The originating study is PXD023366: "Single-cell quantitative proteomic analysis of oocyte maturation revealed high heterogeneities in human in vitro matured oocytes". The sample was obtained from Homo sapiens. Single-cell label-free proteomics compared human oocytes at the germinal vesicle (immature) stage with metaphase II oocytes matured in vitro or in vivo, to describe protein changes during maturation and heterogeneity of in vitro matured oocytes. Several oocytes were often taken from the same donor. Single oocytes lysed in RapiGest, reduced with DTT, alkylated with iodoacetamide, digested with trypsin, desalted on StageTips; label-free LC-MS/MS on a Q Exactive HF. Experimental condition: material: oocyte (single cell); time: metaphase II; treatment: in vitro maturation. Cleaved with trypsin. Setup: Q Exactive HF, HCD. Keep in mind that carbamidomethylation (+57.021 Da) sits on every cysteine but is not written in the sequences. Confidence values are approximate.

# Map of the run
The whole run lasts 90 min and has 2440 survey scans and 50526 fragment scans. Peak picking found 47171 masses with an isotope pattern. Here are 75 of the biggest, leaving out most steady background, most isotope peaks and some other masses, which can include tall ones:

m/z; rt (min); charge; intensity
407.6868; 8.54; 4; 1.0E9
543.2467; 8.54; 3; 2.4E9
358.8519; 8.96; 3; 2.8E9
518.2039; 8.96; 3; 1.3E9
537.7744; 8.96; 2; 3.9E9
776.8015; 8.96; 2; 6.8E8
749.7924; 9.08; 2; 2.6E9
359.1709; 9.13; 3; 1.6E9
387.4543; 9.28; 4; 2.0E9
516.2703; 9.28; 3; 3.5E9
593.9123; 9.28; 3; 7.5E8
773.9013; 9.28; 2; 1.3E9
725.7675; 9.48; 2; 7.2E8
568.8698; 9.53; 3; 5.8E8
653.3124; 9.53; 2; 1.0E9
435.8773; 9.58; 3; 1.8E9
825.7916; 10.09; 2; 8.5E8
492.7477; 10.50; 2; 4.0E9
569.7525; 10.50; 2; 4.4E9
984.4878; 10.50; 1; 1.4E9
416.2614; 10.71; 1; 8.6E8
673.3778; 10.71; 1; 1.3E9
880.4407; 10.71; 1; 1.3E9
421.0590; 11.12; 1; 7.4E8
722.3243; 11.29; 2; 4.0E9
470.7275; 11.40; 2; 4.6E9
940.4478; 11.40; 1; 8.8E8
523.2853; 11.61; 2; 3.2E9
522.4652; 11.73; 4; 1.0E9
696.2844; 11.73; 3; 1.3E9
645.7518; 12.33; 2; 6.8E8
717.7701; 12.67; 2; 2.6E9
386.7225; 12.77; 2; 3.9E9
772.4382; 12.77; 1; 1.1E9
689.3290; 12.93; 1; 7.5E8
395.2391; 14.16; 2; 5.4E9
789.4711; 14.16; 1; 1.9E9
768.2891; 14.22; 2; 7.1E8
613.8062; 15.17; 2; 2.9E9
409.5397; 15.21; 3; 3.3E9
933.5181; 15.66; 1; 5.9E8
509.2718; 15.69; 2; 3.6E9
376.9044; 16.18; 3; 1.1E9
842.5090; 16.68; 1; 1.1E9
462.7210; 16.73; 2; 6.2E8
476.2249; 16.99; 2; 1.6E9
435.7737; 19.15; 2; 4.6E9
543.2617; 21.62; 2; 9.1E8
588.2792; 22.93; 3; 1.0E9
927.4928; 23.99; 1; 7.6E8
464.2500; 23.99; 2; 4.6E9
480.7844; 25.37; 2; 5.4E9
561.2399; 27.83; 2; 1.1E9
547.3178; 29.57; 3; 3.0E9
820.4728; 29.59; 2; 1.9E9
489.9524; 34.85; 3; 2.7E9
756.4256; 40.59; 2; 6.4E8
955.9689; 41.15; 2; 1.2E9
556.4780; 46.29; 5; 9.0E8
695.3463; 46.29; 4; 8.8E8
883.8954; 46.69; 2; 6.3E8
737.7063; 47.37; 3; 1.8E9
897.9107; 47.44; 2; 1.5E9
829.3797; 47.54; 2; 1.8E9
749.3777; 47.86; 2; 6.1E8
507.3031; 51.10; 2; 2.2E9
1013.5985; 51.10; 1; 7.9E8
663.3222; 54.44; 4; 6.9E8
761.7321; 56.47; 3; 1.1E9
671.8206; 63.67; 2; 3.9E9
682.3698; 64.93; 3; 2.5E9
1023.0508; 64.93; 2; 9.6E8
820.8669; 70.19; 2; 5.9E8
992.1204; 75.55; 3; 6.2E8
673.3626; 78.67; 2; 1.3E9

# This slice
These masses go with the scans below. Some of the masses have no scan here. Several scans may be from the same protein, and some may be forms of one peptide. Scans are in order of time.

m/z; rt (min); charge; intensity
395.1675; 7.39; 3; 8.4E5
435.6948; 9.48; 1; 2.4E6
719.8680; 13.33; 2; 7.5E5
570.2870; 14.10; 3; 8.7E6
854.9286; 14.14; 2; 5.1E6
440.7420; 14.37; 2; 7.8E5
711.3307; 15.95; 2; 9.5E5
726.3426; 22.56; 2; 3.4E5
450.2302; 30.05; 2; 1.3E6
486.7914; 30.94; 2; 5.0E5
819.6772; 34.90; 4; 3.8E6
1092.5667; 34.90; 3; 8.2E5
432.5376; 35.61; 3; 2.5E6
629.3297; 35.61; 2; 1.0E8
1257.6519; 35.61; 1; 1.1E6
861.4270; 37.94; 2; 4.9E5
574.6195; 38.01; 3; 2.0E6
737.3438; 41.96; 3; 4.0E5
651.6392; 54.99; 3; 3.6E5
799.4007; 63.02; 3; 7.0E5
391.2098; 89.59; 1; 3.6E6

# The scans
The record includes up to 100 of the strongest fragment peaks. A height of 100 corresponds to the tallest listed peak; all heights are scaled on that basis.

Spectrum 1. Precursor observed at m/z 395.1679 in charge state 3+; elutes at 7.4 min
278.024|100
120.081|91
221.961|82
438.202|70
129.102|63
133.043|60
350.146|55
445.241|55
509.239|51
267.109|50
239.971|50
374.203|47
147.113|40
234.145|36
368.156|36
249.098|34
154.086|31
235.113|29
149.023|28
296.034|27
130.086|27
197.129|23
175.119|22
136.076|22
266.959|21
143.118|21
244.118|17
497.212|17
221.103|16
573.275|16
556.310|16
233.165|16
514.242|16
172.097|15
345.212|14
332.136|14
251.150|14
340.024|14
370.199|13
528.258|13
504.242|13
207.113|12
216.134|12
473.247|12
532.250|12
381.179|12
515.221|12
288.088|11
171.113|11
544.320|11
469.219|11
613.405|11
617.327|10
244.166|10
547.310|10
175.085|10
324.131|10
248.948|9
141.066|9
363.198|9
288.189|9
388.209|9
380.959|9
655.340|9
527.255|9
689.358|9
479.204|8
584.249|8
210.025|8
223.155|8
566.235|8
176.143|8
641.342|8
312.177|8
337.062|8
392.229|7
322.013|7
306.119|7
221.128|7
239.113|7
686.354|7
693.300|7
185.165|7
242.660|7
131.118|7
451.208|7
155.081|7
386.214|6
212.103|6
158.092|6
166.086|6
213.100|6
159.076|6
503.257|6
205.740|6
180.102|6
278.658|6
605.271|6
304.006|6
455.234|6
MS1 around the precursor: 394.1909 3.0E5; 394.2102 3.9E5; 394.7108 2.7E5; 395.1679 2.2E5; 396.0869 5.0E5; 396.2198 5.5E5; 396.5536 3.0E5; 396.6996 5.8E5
Peptide candidates: {"EHTFCAGM(ox)SK": "99%"}
Ions assigned: imm F 120.081, y1-H2O 129.102, y1-NH3 130.086, imm C(cam) 133.043, y1 147.113, y2-H2O 216.134, y2 234.145, a2 239.113, b2-H2O 249.098, b2 267.109, b3-H2O 350.146, b3 368.156, y4-CH4SO 374.203, y3 381.179, y4 438.202, y5-CH4SO 445.241, b4-H2O 497.212, y5 509.239, b4 515.221, y6-CH4SO 605.271

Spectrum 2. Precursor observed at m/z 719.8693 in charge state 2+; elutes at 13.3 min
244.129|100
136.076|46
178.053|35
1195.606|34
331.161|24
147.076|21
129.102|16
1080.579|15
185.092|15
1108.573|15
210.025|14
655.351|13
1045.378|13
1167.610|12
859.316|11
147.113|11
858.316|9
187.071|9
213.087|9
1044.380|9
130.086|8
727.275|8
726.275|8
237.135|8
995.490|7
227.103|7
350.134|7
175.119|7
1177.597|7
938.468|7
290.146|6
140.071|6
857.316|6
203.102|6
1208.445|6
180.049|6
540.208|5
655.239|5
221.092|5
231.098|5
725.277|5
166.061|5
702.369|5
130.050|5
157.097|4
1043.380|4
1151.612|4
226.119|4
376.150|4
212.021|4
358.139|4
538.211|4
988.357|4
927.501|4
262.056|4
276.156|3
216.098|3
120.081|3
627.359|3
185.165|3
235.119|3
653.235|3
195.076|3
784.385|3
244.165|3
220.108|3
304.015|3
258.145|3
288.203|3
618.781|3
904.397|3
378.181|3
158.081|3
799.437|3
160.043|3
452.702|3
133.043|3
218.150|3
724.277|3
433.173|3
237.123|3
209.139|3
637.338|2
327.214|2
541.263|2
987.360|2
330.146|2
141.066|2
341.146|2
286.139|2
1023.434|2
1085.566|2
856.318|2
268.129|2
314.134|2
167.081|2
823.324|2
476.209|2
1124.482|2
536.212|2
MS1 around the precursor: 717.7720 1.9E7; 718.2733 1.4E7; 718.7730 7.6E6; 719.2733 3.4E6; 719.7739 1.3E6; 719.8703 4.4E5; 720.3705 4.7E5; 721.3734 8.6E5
Peptide candidates: {"RVASGPSPGEGISPQ": "99%"}
Ions assigned: y1-NH3 130.050, y1 147.076, internal ASG 216.098, y2-H2O 226.119, y2-NH3 227.103, y2 244.129, internal VAS 258.145, y3-NH3 314.134, b3 327.214, y3 331.161, internal PGEG 341.146, internal PGEGIS 541.263, a7 627.359, b7-H2O 637.338, b7 655.351, y8 784.385, b10 938.468, b11 995.490, a12 1080.579, b12 1108.573, a13 1167.610, b13-H2O 1177.597, b13 1195.606

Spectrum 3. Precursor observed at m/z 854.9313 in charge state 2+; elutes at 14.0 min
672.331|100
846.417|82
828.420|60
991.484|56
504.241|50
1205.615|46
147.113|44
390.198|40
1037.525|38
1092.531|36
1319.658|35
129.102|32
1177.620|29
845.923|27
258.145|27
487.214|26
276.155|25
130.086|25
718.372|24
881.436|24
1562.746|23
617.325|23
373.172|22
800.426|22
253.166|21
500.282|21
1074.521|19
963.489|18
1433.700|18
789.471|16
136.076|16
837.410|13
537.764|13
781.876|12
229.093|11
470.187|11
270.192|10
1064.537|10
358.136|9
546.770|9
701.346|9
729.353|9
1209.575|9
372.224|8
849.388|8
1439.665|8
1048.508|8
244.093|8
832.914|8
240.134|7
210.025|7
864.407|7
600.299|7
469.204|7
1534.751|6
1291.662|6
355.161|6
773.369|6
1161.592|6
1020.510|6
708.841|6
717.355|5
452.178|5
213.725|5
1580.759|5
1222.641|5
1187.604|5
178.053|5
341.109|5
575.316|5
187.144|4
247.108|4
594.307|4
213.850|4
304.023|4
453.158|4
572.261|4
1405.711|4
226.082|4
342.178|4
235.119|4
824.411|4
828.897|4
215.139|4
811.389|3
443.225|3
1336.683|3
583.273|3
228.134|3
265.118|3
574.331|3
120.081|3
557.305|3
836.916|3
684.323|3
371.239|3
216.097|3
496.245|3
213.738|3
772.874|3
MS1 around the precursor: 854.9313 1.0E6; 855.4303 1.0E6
Peptide candidates: {"LRTEGDGVYTLNNEK": "99%"}
Ions assigned: y1-H2O 129.102, y1-NH3 130.086, imm Y 136.076, y1 147.113, internal TL-CO 187.144, internal TL 215.139, internal NE-CO 216.097, internal NE-H2O 226.082, internal LN 228.134, internal NN 229.093, internal NE 244.093, internal YT-H2O 247.108, b2-NH3 253.166, y2-H2O 258.145, internal YT 265.118, b2 270.192, y2 276.155, internal LNN 342.178, internal NNE 358.136, b3 371.239, y3-NH3 373.172, y3 390.198, internal TLNN 443.225, y4-NH3 487.214, b9++ 496.245, b4 500.282, y4 504.241, b10-H2O++ 537.764, b10++ 546.770, b5 557.305, b11-H2O++ 594.307, y5-NH3 600.299, y5 617.325, b6 672.331, y6-NH3 701.346, b13-NH3++ 708.841, b13++ 717.355, y6 718.372, b7 729.353, b14-H2O++ 772.874, b14-NH3++ 773.369, b14++ 781.876, a8 800.426, b8-NH3 811.389, b8 828.420, precursor-H2O++ 845.923, precursor-NH3++ 846.417, y7-NH3 864.407, y7 881.436, a9 963.489, b9 991.484, y9 1037.525, a10 1064.537, b10-H2O 1074.521, b10 1092.531, a11 1177.620, b11-H2O 1187.604, b11 1205.615, y11 1209.575, a12 1291.662, b12 1319.658, a13 1405.711, b13 1433.700, y13 1439.665, a14 1534.751, b14 1562.746

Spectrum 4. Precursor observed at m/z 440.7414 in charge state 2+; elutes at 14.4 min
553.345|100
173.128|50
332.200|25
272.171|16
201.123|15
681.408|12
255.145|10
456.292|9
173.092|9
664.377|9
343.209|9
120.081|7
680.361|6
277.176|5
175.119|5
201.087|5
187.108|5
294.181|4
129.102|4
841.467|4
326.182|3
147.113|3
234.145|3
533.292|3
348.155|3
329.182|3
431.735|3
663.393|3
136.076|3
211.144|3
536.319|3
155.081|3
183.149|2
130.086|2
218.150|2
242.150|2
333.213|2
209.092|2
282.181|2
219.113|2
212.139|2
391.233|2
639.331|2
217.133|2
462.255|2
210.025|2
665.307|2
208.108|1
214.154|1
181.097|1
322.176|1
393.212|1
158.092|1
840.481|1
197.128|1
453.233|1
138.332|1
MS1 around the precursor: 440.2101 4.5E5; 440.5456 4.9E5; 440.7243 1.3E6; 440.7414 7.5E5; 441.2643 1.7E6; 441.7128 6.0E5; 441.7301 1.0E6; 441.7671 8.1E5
Peptide candidates: unassigned

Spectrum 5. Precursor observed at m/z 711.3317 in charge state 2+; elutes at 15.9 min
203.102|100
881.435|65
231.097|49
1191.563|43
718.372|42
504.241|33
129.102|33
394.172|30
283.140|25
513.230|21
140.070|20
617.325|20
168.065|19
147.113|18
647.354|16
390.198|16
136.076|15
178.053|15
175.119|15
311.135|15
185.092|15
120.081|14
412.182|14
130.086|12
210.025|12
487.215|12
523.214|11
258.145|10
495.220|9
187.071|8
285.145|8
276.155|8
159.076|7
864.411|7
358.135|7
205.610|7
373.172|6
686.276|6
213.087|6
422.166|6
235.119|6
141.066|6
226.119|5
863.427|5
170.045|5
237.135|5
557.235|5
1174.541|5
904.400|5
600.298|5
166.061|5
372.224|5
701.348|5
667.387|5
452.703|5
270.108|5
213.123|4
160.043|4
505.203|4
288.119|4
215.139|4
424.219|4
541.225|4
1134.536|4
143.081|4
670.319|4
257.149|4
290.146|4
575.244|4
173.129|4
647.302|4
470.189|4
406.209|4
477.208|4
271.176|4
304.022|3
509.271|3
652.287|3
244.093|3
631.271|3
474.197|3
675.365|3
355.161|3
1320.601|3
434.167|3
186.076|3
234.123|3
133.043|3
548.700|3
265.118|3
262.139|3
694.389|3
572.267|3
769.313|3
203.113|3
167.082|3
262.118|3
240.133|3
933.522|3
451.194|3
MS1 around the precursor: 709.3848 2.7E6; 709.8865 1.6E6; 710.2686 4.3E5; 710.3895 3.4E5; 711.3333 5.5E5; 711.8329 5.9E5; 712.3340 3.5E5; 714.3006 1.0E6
Against scan 3, the neutral mass is about 287.20 Da lighter. Recurring here: that scan's y1, y2, y3, y4, y5, y6 and y7. Shifted by that mass: that scan's b8 to 541.225 (b6 here).
Peptide candidates: {"TEGD(-h2o)GVYTLNNEK": "85%"}
Ions assigned: y1-H2O 129.102, y1-NH3 130.086, imm Y 136.076, y1 147.113, internal EG-CO 159.076, internal EG 187.071, a2 203.102, b2-H2O 213.087, internal TL 215.139, b2 231.097, internal NE 244.093, y2-H2O 258.145, internal YT 265.118, b3-H2O 270.108, y2 276.155, b3 288.119, internal GD(-h2o)GV 311.135, internal NNE 358.135, y3-NH3 373.172, y3 390.198, y4-NH3 487.215, y4 504.241, a6 513.230, b6-H2O 523.214, b6 541.225, y5-NH3 600.298, y5 617.325, y12-NH3++ 652.287, b7-H2O 686.276, y6-NH3 701.348, y6 718.372, y7-H2O 863.427, y7-NH3 864.411, y7 881.435, y10 1134.536, y11-NH3 1174.541, y11 1191.563, y12 1320.601

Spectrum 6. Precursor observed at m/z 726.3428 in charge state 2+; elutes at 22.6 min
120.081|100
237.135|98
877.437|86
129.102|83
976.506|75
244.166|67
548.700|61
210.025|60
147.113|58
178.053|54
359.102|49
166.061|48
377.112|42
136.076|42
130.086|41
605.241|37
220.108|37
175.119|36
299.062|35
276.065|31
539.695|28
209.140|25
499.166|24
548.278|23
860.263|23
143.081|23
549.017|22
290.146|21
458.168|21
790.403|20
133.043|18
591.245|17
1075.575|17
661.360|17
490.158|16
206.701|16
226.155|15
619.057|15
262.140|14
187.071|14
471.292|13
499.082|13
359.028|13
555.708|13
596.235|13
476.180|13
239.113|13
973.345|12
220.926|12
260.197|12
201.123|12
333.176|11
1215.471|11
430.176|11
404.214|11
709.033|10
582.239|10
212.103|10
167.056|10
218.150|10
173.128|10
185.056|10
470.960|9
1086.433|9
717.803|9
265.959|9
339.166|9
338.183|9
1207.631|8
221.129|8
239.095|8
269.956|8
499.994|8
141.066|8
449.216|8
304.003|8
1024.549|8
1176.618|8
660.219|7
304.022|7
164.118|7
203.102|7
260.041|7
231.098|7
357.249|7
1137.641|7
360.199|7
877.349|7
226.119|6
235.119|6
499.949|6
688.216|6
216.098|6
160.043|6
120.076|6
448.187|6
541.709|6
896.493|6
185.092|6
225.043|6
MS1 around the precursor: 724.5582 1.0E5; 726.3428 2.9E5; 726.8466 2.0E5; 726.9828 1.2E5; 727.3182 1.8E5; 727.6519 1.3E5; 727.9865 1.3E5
Peptide candidates: {"CDTVVSEISTGQR": "99%"}
Ions assigned: a1 133.043, y1 175.119, b2 276.065, b3-H2O 359.102, y3 360.199, b3 377.112, a4 448.187, b4-H2O 458.168, b4 476.180, y5 548.278, y6 661.360, y7 790.403, y8 877.437, y9 976.506, y10 1075.575, y11 1176.618

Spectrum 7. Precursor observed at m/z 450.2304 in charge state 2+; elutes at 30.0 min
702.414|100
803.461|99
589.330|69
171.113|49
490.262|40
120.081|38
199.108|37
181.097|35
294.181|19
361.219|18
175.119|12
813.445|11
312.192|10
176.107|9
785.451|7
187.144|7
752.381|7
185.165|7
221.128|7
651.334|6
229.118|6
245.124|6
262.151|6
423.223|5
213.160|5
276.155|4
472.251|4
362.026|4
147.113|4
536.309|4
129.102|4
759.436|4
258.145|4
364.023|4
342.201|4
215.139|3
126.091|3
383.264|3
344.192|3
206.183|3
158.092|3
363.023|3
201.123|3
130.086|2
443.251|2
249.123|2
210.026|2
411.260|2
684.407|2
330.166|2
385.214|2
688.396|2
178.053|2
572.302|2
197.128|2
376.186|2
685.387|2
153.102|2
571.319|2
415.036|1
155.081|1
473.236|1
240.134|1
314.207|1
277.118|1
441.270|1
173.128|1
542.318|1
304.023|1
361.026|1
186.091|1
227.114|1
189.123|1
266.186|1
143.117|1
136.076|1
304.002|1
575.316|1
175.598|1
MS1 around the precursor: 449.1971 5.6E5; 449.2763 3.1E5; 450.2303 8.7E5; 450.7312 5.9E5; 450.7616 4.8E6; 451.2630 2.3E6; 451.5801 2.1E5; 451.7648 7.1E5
Peptide candidates: {"FTDLFEK": "90%"}
Ions assigned: imm F 120.081, y1-H2O 129.102, y1-NH3 130.086, y1 147.113, a2 221.128, b2 249.123, y2-H2O 258.145, y2 276.155, y3 423.223, y4 536.309, y5 651.334, y6 752.381

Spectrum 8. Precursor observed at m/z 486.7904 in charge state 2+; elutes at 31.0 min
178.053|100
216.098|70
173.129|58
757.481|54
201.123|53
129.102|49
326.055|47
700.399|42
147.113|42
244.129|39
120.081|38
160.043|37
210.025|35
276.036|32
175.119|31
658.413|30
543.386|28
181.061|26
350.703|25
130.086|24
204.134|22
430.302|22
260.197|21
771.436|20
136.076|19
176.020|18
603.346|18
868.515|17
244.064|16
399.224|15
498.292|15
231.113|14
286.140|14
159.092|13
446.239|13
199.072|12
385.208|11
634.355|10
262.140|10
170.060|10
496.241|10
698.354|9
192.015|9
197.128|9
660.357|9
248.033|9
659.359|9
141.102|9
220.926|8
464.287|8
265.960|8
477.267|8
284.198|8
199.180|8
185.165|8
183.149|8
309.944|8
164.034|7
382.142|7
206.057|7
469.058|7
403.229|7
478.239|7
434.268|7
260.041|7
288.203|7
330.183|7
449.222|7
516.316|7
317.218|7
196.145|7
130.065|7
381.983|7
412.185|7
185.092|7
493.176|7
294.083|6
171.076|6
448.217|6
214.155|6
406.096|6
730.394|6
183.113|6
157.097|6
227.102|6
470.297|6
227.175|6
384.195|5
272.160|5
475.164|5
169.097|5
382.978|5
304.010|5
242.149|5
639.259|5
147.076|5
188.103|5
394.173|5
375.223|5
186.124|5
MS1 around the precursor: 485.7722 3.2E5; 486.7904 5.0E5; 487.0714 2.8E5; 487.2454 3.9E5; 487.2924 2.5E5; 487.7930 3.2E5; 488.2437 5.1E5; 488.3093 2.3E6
Peptide candidates: {"SQVDIGLIK": "99%"}
Ions assigned: y1-H2O 129.102, y1-NH3 130.086, y1 147.113, a2 188.103, b2-NH3 199.072, b2 216.098, y2 260.197, internal IGL 284.198, internal DIG 286.140, internal VDIG 385.208, internal DIGL 399.224, b4-H2O 412.185, y4 430.302, y8-H2O++ 434.268, y5 543.386, y6 658.413, y7 757.481, y8-NH3 868.515

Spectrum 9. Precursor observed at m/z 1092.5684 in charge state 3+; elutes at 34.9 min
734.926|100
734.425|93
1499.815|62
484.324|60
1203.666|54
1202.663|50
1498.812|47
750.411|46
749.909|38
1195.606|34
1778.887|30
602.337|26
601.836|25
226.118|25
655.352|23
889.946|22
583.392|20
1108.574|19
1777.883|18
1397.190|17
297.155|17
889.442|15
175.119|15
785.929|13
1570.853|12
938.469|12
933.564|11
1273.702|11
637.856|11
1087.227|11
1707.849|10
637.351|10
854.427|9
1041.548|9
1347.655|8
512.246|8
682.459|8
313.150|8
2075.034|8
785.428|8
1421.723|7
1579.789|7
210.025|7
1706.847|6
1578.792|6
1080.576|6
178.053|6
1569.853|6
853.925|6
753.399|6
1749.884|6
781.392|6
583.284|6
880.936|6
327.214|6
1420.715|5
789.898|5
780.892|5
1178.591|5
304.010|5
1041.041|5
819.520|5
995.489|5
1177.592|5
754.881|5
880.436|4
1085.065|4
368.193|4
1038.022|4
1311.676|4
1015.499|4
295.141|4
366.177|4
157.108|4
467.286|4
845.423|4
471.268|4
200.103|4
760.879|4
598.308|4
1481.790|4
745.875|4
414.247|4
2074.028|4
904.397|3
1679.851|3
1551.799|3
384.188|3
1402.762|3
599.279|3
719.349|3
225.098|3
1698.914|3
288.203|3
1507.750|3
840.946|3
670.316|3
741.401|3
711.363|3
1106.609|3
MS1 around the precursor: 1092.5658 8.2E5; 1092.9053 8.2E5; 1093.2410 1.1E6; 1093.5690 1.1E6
Against scan 2, this peptide measures about 1836.96 Da heavier. The peaks in common include that scan's b3, b7, b10, b11, b12 and b13.
Peptide candidates: {"RVASGPSPGEGISPQSAQAPQAPGDNHVVPVLR": "99%"}
Ions assigned: y1-H2O 157.108, y1 175.119, internal AQ 200.103, internal PQ 226.118, y2 288.203, internal SPQ-H2O 295.141, internal QAP 297.155, internal SPQ 313.150, b3 327.214, b8-NH3++ 368.193, internal PQSA 384.188, b4 414.247, y8++ 467.286, b5 471.268, y4 484.324, internal PQSAQ 512.246, internal PQSAQA 583.284, y5 583.392, b13++ 598.308, y11++ 601.836, y11++ 13C 602.337, y12++ 637.351, y12++ 13C 637.856, b7 655.352, y6 682.459, y14-NH3++ 741.401, y14++ 749.909, y14++ 13C 750.411, b17-H2O++ 780.892, b17-H2O++ 13C 781.392, y15++ 785.428, y15++ 13C 785.929, b17++ 789.898, y7 819.520, y16-NH3++ 840.946, b18++ 853.925, b18++ 13C 854.427, b19-H2O++ 880.436, b19-NH3++ 880.936, b19++ 889.442, b19++ 13C 889.946, y8 933.564, b10 938.469, b11 995.489, y20++ 1041.041, y20++ 13C 1041.548, a12 1080.576, b12 1108.574, b13-H2O 1177.592, b13-NH3 1178.591, b13 1195.606, y11 1202.663, y11 13C 1203.666, y12 1273.702, b15 1420.715, b15 13C 1421.723, y14-NH3 1481.790, y14 1498.812, y14 13C 1499.815, b16 1507.750, y15 1569.853, b17 1578.792, b17 13C 1579.789, b18 1706.847, b18 13C 1707.849, a19 1749.884, b19 1777.883, b19 13C 1778.887, b22 2074.028, b22 13C 2075.034

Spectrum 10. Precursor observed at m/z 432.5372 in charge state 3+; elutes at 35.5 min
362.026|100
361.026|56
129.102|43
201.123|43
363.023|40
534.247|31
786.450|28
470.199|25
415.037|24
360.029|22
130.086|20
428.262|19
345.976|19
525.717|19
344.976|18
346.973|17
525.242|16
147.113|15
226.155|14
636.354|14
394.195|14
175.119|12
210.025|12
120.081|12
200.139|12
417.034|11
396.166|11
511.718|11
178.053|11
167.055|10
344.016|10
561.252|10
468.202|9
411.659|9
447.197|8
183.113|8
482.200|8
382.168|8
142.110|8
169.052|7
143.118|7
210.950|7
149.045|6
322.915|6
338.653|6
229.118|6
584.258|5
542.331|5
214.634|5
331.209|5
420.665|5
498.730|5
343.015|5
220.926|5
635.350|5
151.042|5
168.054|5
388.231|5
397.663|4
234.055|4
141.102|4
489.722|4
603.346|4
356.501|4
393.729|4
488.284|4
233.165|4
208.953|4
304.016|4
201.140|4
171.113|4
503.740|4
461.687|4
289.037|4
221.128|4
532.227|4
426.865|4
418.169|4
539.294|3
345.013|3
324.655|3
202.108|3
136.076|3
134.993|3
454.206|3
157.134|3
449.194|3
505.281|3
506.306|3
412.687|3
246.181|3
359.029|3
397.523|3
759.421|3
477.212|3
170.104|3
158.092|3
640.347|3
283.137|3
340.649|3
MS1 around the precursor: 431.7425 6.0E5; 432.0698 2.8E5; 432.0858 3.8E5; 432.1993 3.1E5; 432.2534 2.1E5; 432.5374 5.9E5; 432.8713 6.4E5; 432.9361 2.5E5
Peptide candidates: {"DLAVAGPEMQVK + a calcium ion in place of two protons (+37.947 Da) (site open)": "35%"}
Ions assigned: y1-H2O 129.102, y1-NH3 130.086, y1 147.113, a2 201.123, b2 229.118, y2 246.181, y10+++ 356.501, y11+++ 394.195, precursor-NH3+++ 426.865, y8++ 449.194, y9-H2O++ 489.722, y9++ 498.730, y4 505.281, y10-H2O++ 525.242, y10++ 534.247

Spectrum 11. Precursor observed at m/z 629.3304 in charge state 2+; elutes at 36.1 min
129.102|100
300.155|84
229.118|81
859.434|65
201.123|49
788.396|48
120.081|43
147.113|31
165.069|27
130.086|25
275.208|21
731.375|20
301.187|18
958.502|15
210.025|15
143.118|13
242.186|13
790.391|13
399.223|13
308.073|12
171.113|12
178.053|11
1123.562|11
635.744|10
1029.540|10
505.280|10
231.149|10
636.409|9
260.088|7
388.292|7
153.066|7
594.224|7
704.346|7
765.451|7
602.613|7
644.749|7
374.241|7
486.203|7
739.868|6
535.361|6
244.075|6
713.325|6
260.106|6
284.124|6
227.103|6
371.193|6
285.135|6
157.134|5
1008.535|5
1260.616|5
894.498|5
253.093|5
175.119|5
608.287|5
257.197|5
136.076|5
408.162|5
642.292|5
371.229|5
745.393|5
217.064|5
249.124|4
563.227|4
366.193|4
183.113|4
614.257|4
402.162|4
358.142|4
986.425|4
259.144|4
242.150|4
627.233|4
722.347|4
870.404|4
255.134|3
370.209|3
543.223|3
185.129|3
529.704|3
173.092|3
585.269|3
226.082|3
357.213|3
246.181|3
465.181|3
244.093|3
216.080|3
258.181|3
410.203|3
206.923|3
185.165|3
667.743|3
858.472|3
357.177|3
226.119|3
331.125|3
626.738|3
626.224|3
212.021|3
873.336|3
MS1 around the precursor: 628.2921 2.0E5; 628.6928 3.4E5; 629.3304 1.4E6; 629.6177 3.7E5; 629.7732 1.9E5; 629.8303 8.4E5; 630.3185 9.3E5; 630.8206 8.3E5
Peptide candidates: {"DLAVAGPEMQVK": "99%"}
Ions assigned: y1-H2O 129.102, y1-NH3 130.086, internal AV-CO 143.118, y1 147.113, internal LA-CO 157.134, internal AV 171.113, internal LA 185.129, a2 201.123, internal AGP 226.119, internal PE 227.103, b2 229.118, internal AVA 242.150, y2 246.181, internal MQ 260.106, internal GPE 284.124, b3 300.155, y3-NH3 357.213, internal PEM 358.142, y6++ 366.193, a4 371.229, y3 374.241, b4 399.223, internal PEMQ 486.203, y4 505.280, internal PEMQV 585.269, y6 731.375, y7 788.396, y8 859.434, y9 958.502, y10 1029.540

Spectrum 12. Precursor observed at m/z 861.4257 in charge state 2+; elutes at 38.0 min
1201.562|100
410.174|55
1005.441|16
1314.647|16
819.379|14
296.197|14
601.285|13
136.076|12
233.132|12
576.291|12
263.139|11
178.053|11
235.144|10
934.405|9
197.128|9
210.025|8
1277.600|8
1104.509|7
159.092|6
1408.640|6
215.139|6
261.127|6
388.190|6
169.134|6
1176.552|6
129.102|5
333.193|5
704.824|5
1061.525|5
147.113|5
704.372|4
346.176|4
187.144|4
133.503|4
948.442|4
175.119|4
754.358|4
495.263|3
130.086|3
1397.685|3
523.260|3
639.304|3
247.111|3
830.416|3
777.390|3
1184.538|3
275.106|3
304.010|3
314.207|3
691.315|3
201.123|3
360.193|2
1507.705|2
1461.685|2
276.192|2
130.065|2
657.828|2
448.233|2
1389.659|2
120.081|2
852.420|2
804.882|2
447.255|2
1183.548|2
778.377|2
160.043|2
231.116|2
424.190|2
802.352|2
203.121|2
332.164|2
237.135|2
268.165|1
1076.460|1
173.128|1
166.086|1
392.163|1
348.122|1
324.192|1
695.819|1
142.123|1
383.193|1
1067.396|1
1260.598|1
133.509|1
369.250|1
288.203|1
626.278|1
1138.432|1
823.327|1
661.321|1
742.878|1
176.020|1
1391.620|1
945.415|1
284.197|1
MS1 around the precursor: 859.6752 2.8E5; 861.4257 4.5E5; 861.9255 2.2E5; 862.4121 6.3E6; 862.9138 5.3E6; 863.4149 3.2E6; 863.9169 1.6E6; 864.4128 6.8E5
Peptide candidates: {"LTVMTDLEDKNEWK": "99%"}
Ions assigned: y1-H2O 129.102, y1-NH3 130.086, y1 147.113, imm W 159.092, a2 187.144, b2-H2O 197.128, b2 215.139, b3-H2O 296.197, b3 314.207, internal TVM 332.164, y2 333.193, internal MTD 348.122, y10++ 639.304, b6 661.321, y11-H2O++ 695.819, y5 704.372, y11++ 704.824, y12++ 754.358, y13++ 804.882, precursor-H2O++ 852.420, y7 948.442, y8 1061.525, y9 1176.552, y10 1277.600, b12 1389.659, y11-NH3 1391.620, y11 1408.640, y12 1507.705
Likely co-fragmented peptide: YVM(ox)LPVADQDQCIR (2+), giving y1 175.119, b2 263.139, y2 288.203, b3 410.174, y3 448.233, b4 523.260, y4 576.291, y5 691.315, y6 819.379, y7 934.405, y8 1005.441, y9 1104.509, y10 1201.562, y11 1314.647, y12 1461.685

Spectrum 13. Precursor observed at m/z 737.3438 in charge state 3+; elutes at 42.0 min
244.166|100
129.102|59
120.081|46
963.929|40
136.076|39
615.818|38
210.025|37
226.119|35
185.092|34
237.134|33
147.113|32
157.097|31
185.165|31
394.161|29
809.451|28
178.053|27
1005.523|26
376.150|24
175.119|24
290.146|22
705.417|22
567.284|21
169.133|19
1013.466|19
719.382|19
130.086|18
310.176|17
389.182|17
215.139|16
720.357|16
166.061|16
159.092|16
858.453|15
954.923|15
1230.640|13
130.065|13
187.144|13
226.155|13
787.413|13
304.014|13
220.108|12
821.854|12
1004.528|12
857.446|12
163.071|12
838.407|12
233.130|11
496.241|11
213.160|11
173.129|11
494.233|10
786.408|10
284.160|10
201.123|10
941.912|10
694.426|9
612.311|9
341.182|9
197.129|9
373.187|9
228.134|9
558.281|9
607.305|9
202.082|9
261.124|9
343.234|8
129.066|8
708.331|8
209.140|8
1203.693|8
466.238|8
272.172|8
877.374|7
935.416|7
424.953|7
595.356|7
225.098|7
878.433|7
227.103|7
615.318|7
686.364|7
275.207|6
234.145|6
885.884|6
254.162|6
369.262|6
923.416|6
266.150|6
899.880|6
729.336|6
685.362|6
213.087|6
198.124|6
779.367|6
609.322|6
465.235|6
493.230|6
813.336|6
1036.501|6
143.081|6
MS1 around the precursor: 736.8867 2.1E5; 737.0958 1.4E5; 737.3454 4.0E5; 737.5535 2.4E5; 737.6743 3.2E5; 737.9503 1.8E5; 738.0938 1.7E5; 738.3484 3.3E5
Peptide candidates: {"SPVGVQPILNEHTFCAGMSK plus a potassium ion in place of a proton (+37.956 Da), site not determined": "40%"}
Ions assigned: imm F 120.081, y1-H2O 129.102, y1-NH3 130.086, y1 147.113, a2 157.097, b2 185.092, y2 234.145, b3-H2O 266.150, b3 284.160, b4 341.182, y19+++ 708.331, b14++ 779.367, y14-NH3++ 813.336, y14++ 821.854, y15-NH3++ 877.374, y15++ 885.884, b17++ 923.416, y16++ 935.416, y17-H2O++ 954.923, y17++ 963.929, y18++ 1013.466

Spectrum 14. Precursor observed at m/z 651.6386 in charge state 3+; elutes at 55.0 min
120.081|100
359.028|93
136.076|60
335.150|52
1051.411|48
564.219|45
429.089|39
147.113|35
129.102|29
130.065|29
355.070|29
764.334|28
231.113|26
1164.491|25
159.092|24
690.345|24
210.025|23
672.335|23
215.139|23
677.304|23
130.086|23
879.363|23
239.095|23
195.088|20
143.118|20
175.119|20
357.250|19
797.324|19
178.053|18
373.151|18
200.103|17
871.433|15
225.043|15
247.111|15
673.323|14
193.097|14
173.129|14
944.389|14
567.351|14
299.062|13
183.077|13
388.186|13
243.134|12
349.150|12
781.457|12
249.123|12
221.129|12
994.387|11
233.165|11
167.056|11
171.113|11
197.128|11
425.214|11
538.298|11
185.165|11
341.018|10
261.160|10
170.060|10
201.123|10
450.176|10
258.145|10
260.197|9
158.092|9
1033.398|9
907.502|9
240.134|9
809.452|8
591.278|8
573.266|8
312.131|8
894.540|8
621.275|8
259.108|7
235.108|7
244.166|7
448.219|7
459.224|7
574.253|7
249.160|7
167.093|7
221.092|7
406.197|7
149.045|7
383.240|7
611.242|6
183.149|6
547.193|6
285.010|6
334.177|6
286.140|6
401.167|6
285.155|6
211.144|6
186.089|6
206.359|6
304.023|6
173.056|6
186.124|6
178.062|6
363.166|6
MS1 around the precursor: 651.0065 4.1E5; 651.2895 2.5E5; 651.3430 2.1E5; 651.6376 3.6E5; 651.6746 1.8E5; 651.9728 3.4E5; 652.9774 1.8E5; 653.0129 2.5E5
Peptide candidates: {"ELYANVVLGDDSLNDCR": "99%"}
Ions assigned: imm Y 136.076, y1-NH3 158.092, y1 175.119, a2 215.139, b2 243.134, internal ANV 285.155, internal LGD 286.140, y2 335.150, internal YAN 349.150, b3-H2O 388.186, internal LGDD 401.167, b3 406.197, internal YANV 448.219, y3 450.176, b4-H2O 459.224, y4-NH3 547.193, y4 564.219, b5-H2O 573.266, b5-NH3 574.253, b5 591.278, b6-H2O 672.335, b6-NH3 673.323, y5 677.304, b6 690.345, y6 764.334, y7 879.363, y8 994.387, y9-H2O 1033.398, y9 1051.411, y10 1164.491
Likely co-fragmented peptide: GHATDEWFLLSSHIPLK (3+), giving y1 147.113, b2 195.088, y2 260.197, y3 357.250, b6 611.242, y7 781.457, b7 797.324, y8 894.540, b8 944.389

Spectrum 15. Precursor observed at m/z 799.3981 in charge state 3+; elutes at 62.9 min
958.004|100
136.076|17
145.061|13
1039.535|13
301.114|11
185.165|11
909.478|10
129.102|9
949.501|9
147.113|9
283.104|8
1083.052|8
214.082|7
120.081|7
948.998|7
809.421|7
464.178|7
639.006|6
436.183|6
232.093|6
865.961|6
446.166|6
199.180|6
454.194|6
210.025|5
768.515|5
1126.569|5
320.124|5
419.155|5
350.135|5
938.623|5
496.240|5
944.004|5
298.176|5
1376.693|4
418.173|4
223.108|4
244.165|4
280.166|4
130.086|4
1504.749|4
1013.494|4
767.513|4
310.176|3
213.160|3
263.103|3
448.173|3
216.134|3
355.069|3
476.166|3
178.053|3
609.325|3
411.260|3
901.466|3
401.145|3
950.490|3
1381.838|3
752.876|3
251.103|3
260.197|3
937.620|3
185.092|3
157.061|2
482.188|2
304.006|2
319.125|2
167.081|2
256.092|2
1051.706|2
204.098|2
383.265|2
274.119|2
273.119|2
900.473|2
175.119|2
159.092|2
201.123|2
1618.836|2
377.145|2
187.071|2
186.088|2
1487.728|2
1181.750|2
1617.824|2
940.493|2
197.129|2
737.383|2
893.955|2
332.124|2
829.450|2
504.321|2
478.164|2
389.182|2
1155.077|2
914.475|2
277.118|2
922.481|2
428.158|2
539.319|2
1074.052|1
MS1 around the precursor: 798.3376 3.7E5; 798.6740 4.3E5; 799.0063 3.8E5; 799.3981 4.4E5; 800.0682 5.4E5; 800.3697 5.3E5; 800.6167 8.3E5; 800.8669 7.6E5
Peptide candidates: {"SGSTVFAEIQGVIDACIKLSGM(ox)P": "60%"}
Ions assigned: imm F 120.081, b2 145.061, a3 204.098, b3-H2O 214.082, b3 232.093, y2 263.103, y3 320.124, y14++ 752.876, y15++ 809.421, y20-H2O++ 1074.052, y20++ 1083.052, y21++ 1126.569, y22++ 1155.077, y13 1376.693, y14-NH3 1487.728, y14 1504.749, y15 1617.824, y15 13C 1618.836

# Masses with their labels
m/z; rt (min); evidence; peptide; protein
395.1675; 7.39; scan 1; EHTFCAGM(ox)SK; HP
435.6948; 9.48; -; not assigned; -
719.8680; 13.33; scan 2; RVASGPSPGEGISPQ; MVP
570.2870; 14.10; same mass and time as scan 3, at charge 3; LRTEGDGVYTLNNEK; HP
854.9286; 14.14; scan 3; LRTEGDGVYTLNNEK; HP
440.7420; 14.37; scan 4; not assigned; -
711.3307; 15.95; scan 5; TEGD(-h2o)GVYTLNNEK; HP
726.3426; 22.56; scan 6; CDTVVSEISTGQR; RARS2
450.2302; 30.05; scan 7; FTDLFEK; PDCD6IP (or a close relative)
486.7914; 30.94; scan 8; SQVDIGLIK; HP
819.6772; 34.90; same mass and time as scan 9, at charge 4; RVASGPSPGEGISPQSAQAPQAPGDNHVVPVLR; MVP
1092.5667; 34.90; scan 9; RVASGPSPGEGISPQSAQAPQAPGDNHVVPVLR; MVP
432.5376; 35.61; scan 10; DLAVAGPEMQVK + a calcium ion in place of two protons (+37.947 Da) (site open) (only a guess); MVP, if the peptide is right
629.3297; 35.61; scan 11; DLAVAGPEMQVK; MVP
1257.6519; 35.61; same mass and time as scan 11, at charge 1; DLAVAGPEMQVK; MVP
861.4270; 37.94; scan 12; LTVMTDLEDKNEWK; LMAN2
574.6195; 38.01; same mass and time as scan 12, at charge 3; LTVMTDLEDKNEWK; LMAN2
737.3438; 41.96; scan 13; SPVGVQPILNEHTFCAGMSK with a potassium ion in place of a proton (+37.956 Da) (unlocalised) (only a guess); HP, if the peptide is right
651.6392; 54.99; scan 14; ELYANVVLGDDSLNDCR; UHRF1
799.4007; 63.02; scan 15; SGSTVFAEIQGVIDACIKLSGM(ox)P (uncertain); AP3M1, if the peptide is right
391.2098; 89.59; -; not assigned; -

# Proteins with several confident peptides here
- Scans 1, 3, 5 and 8: 4 peptides of Haptoglobin (HP, P00738). These scans cover residues 117-131, 243-251 and 336-345 of its 406 residues. Scan 13 may belong here too.
- Scans 2, 9 and 11: 3 peptides of Major vault protein (MVP, Q14764). These scans cover residues 809-820 and 861-893 of its 893 residues. Scan 10 may belong here too.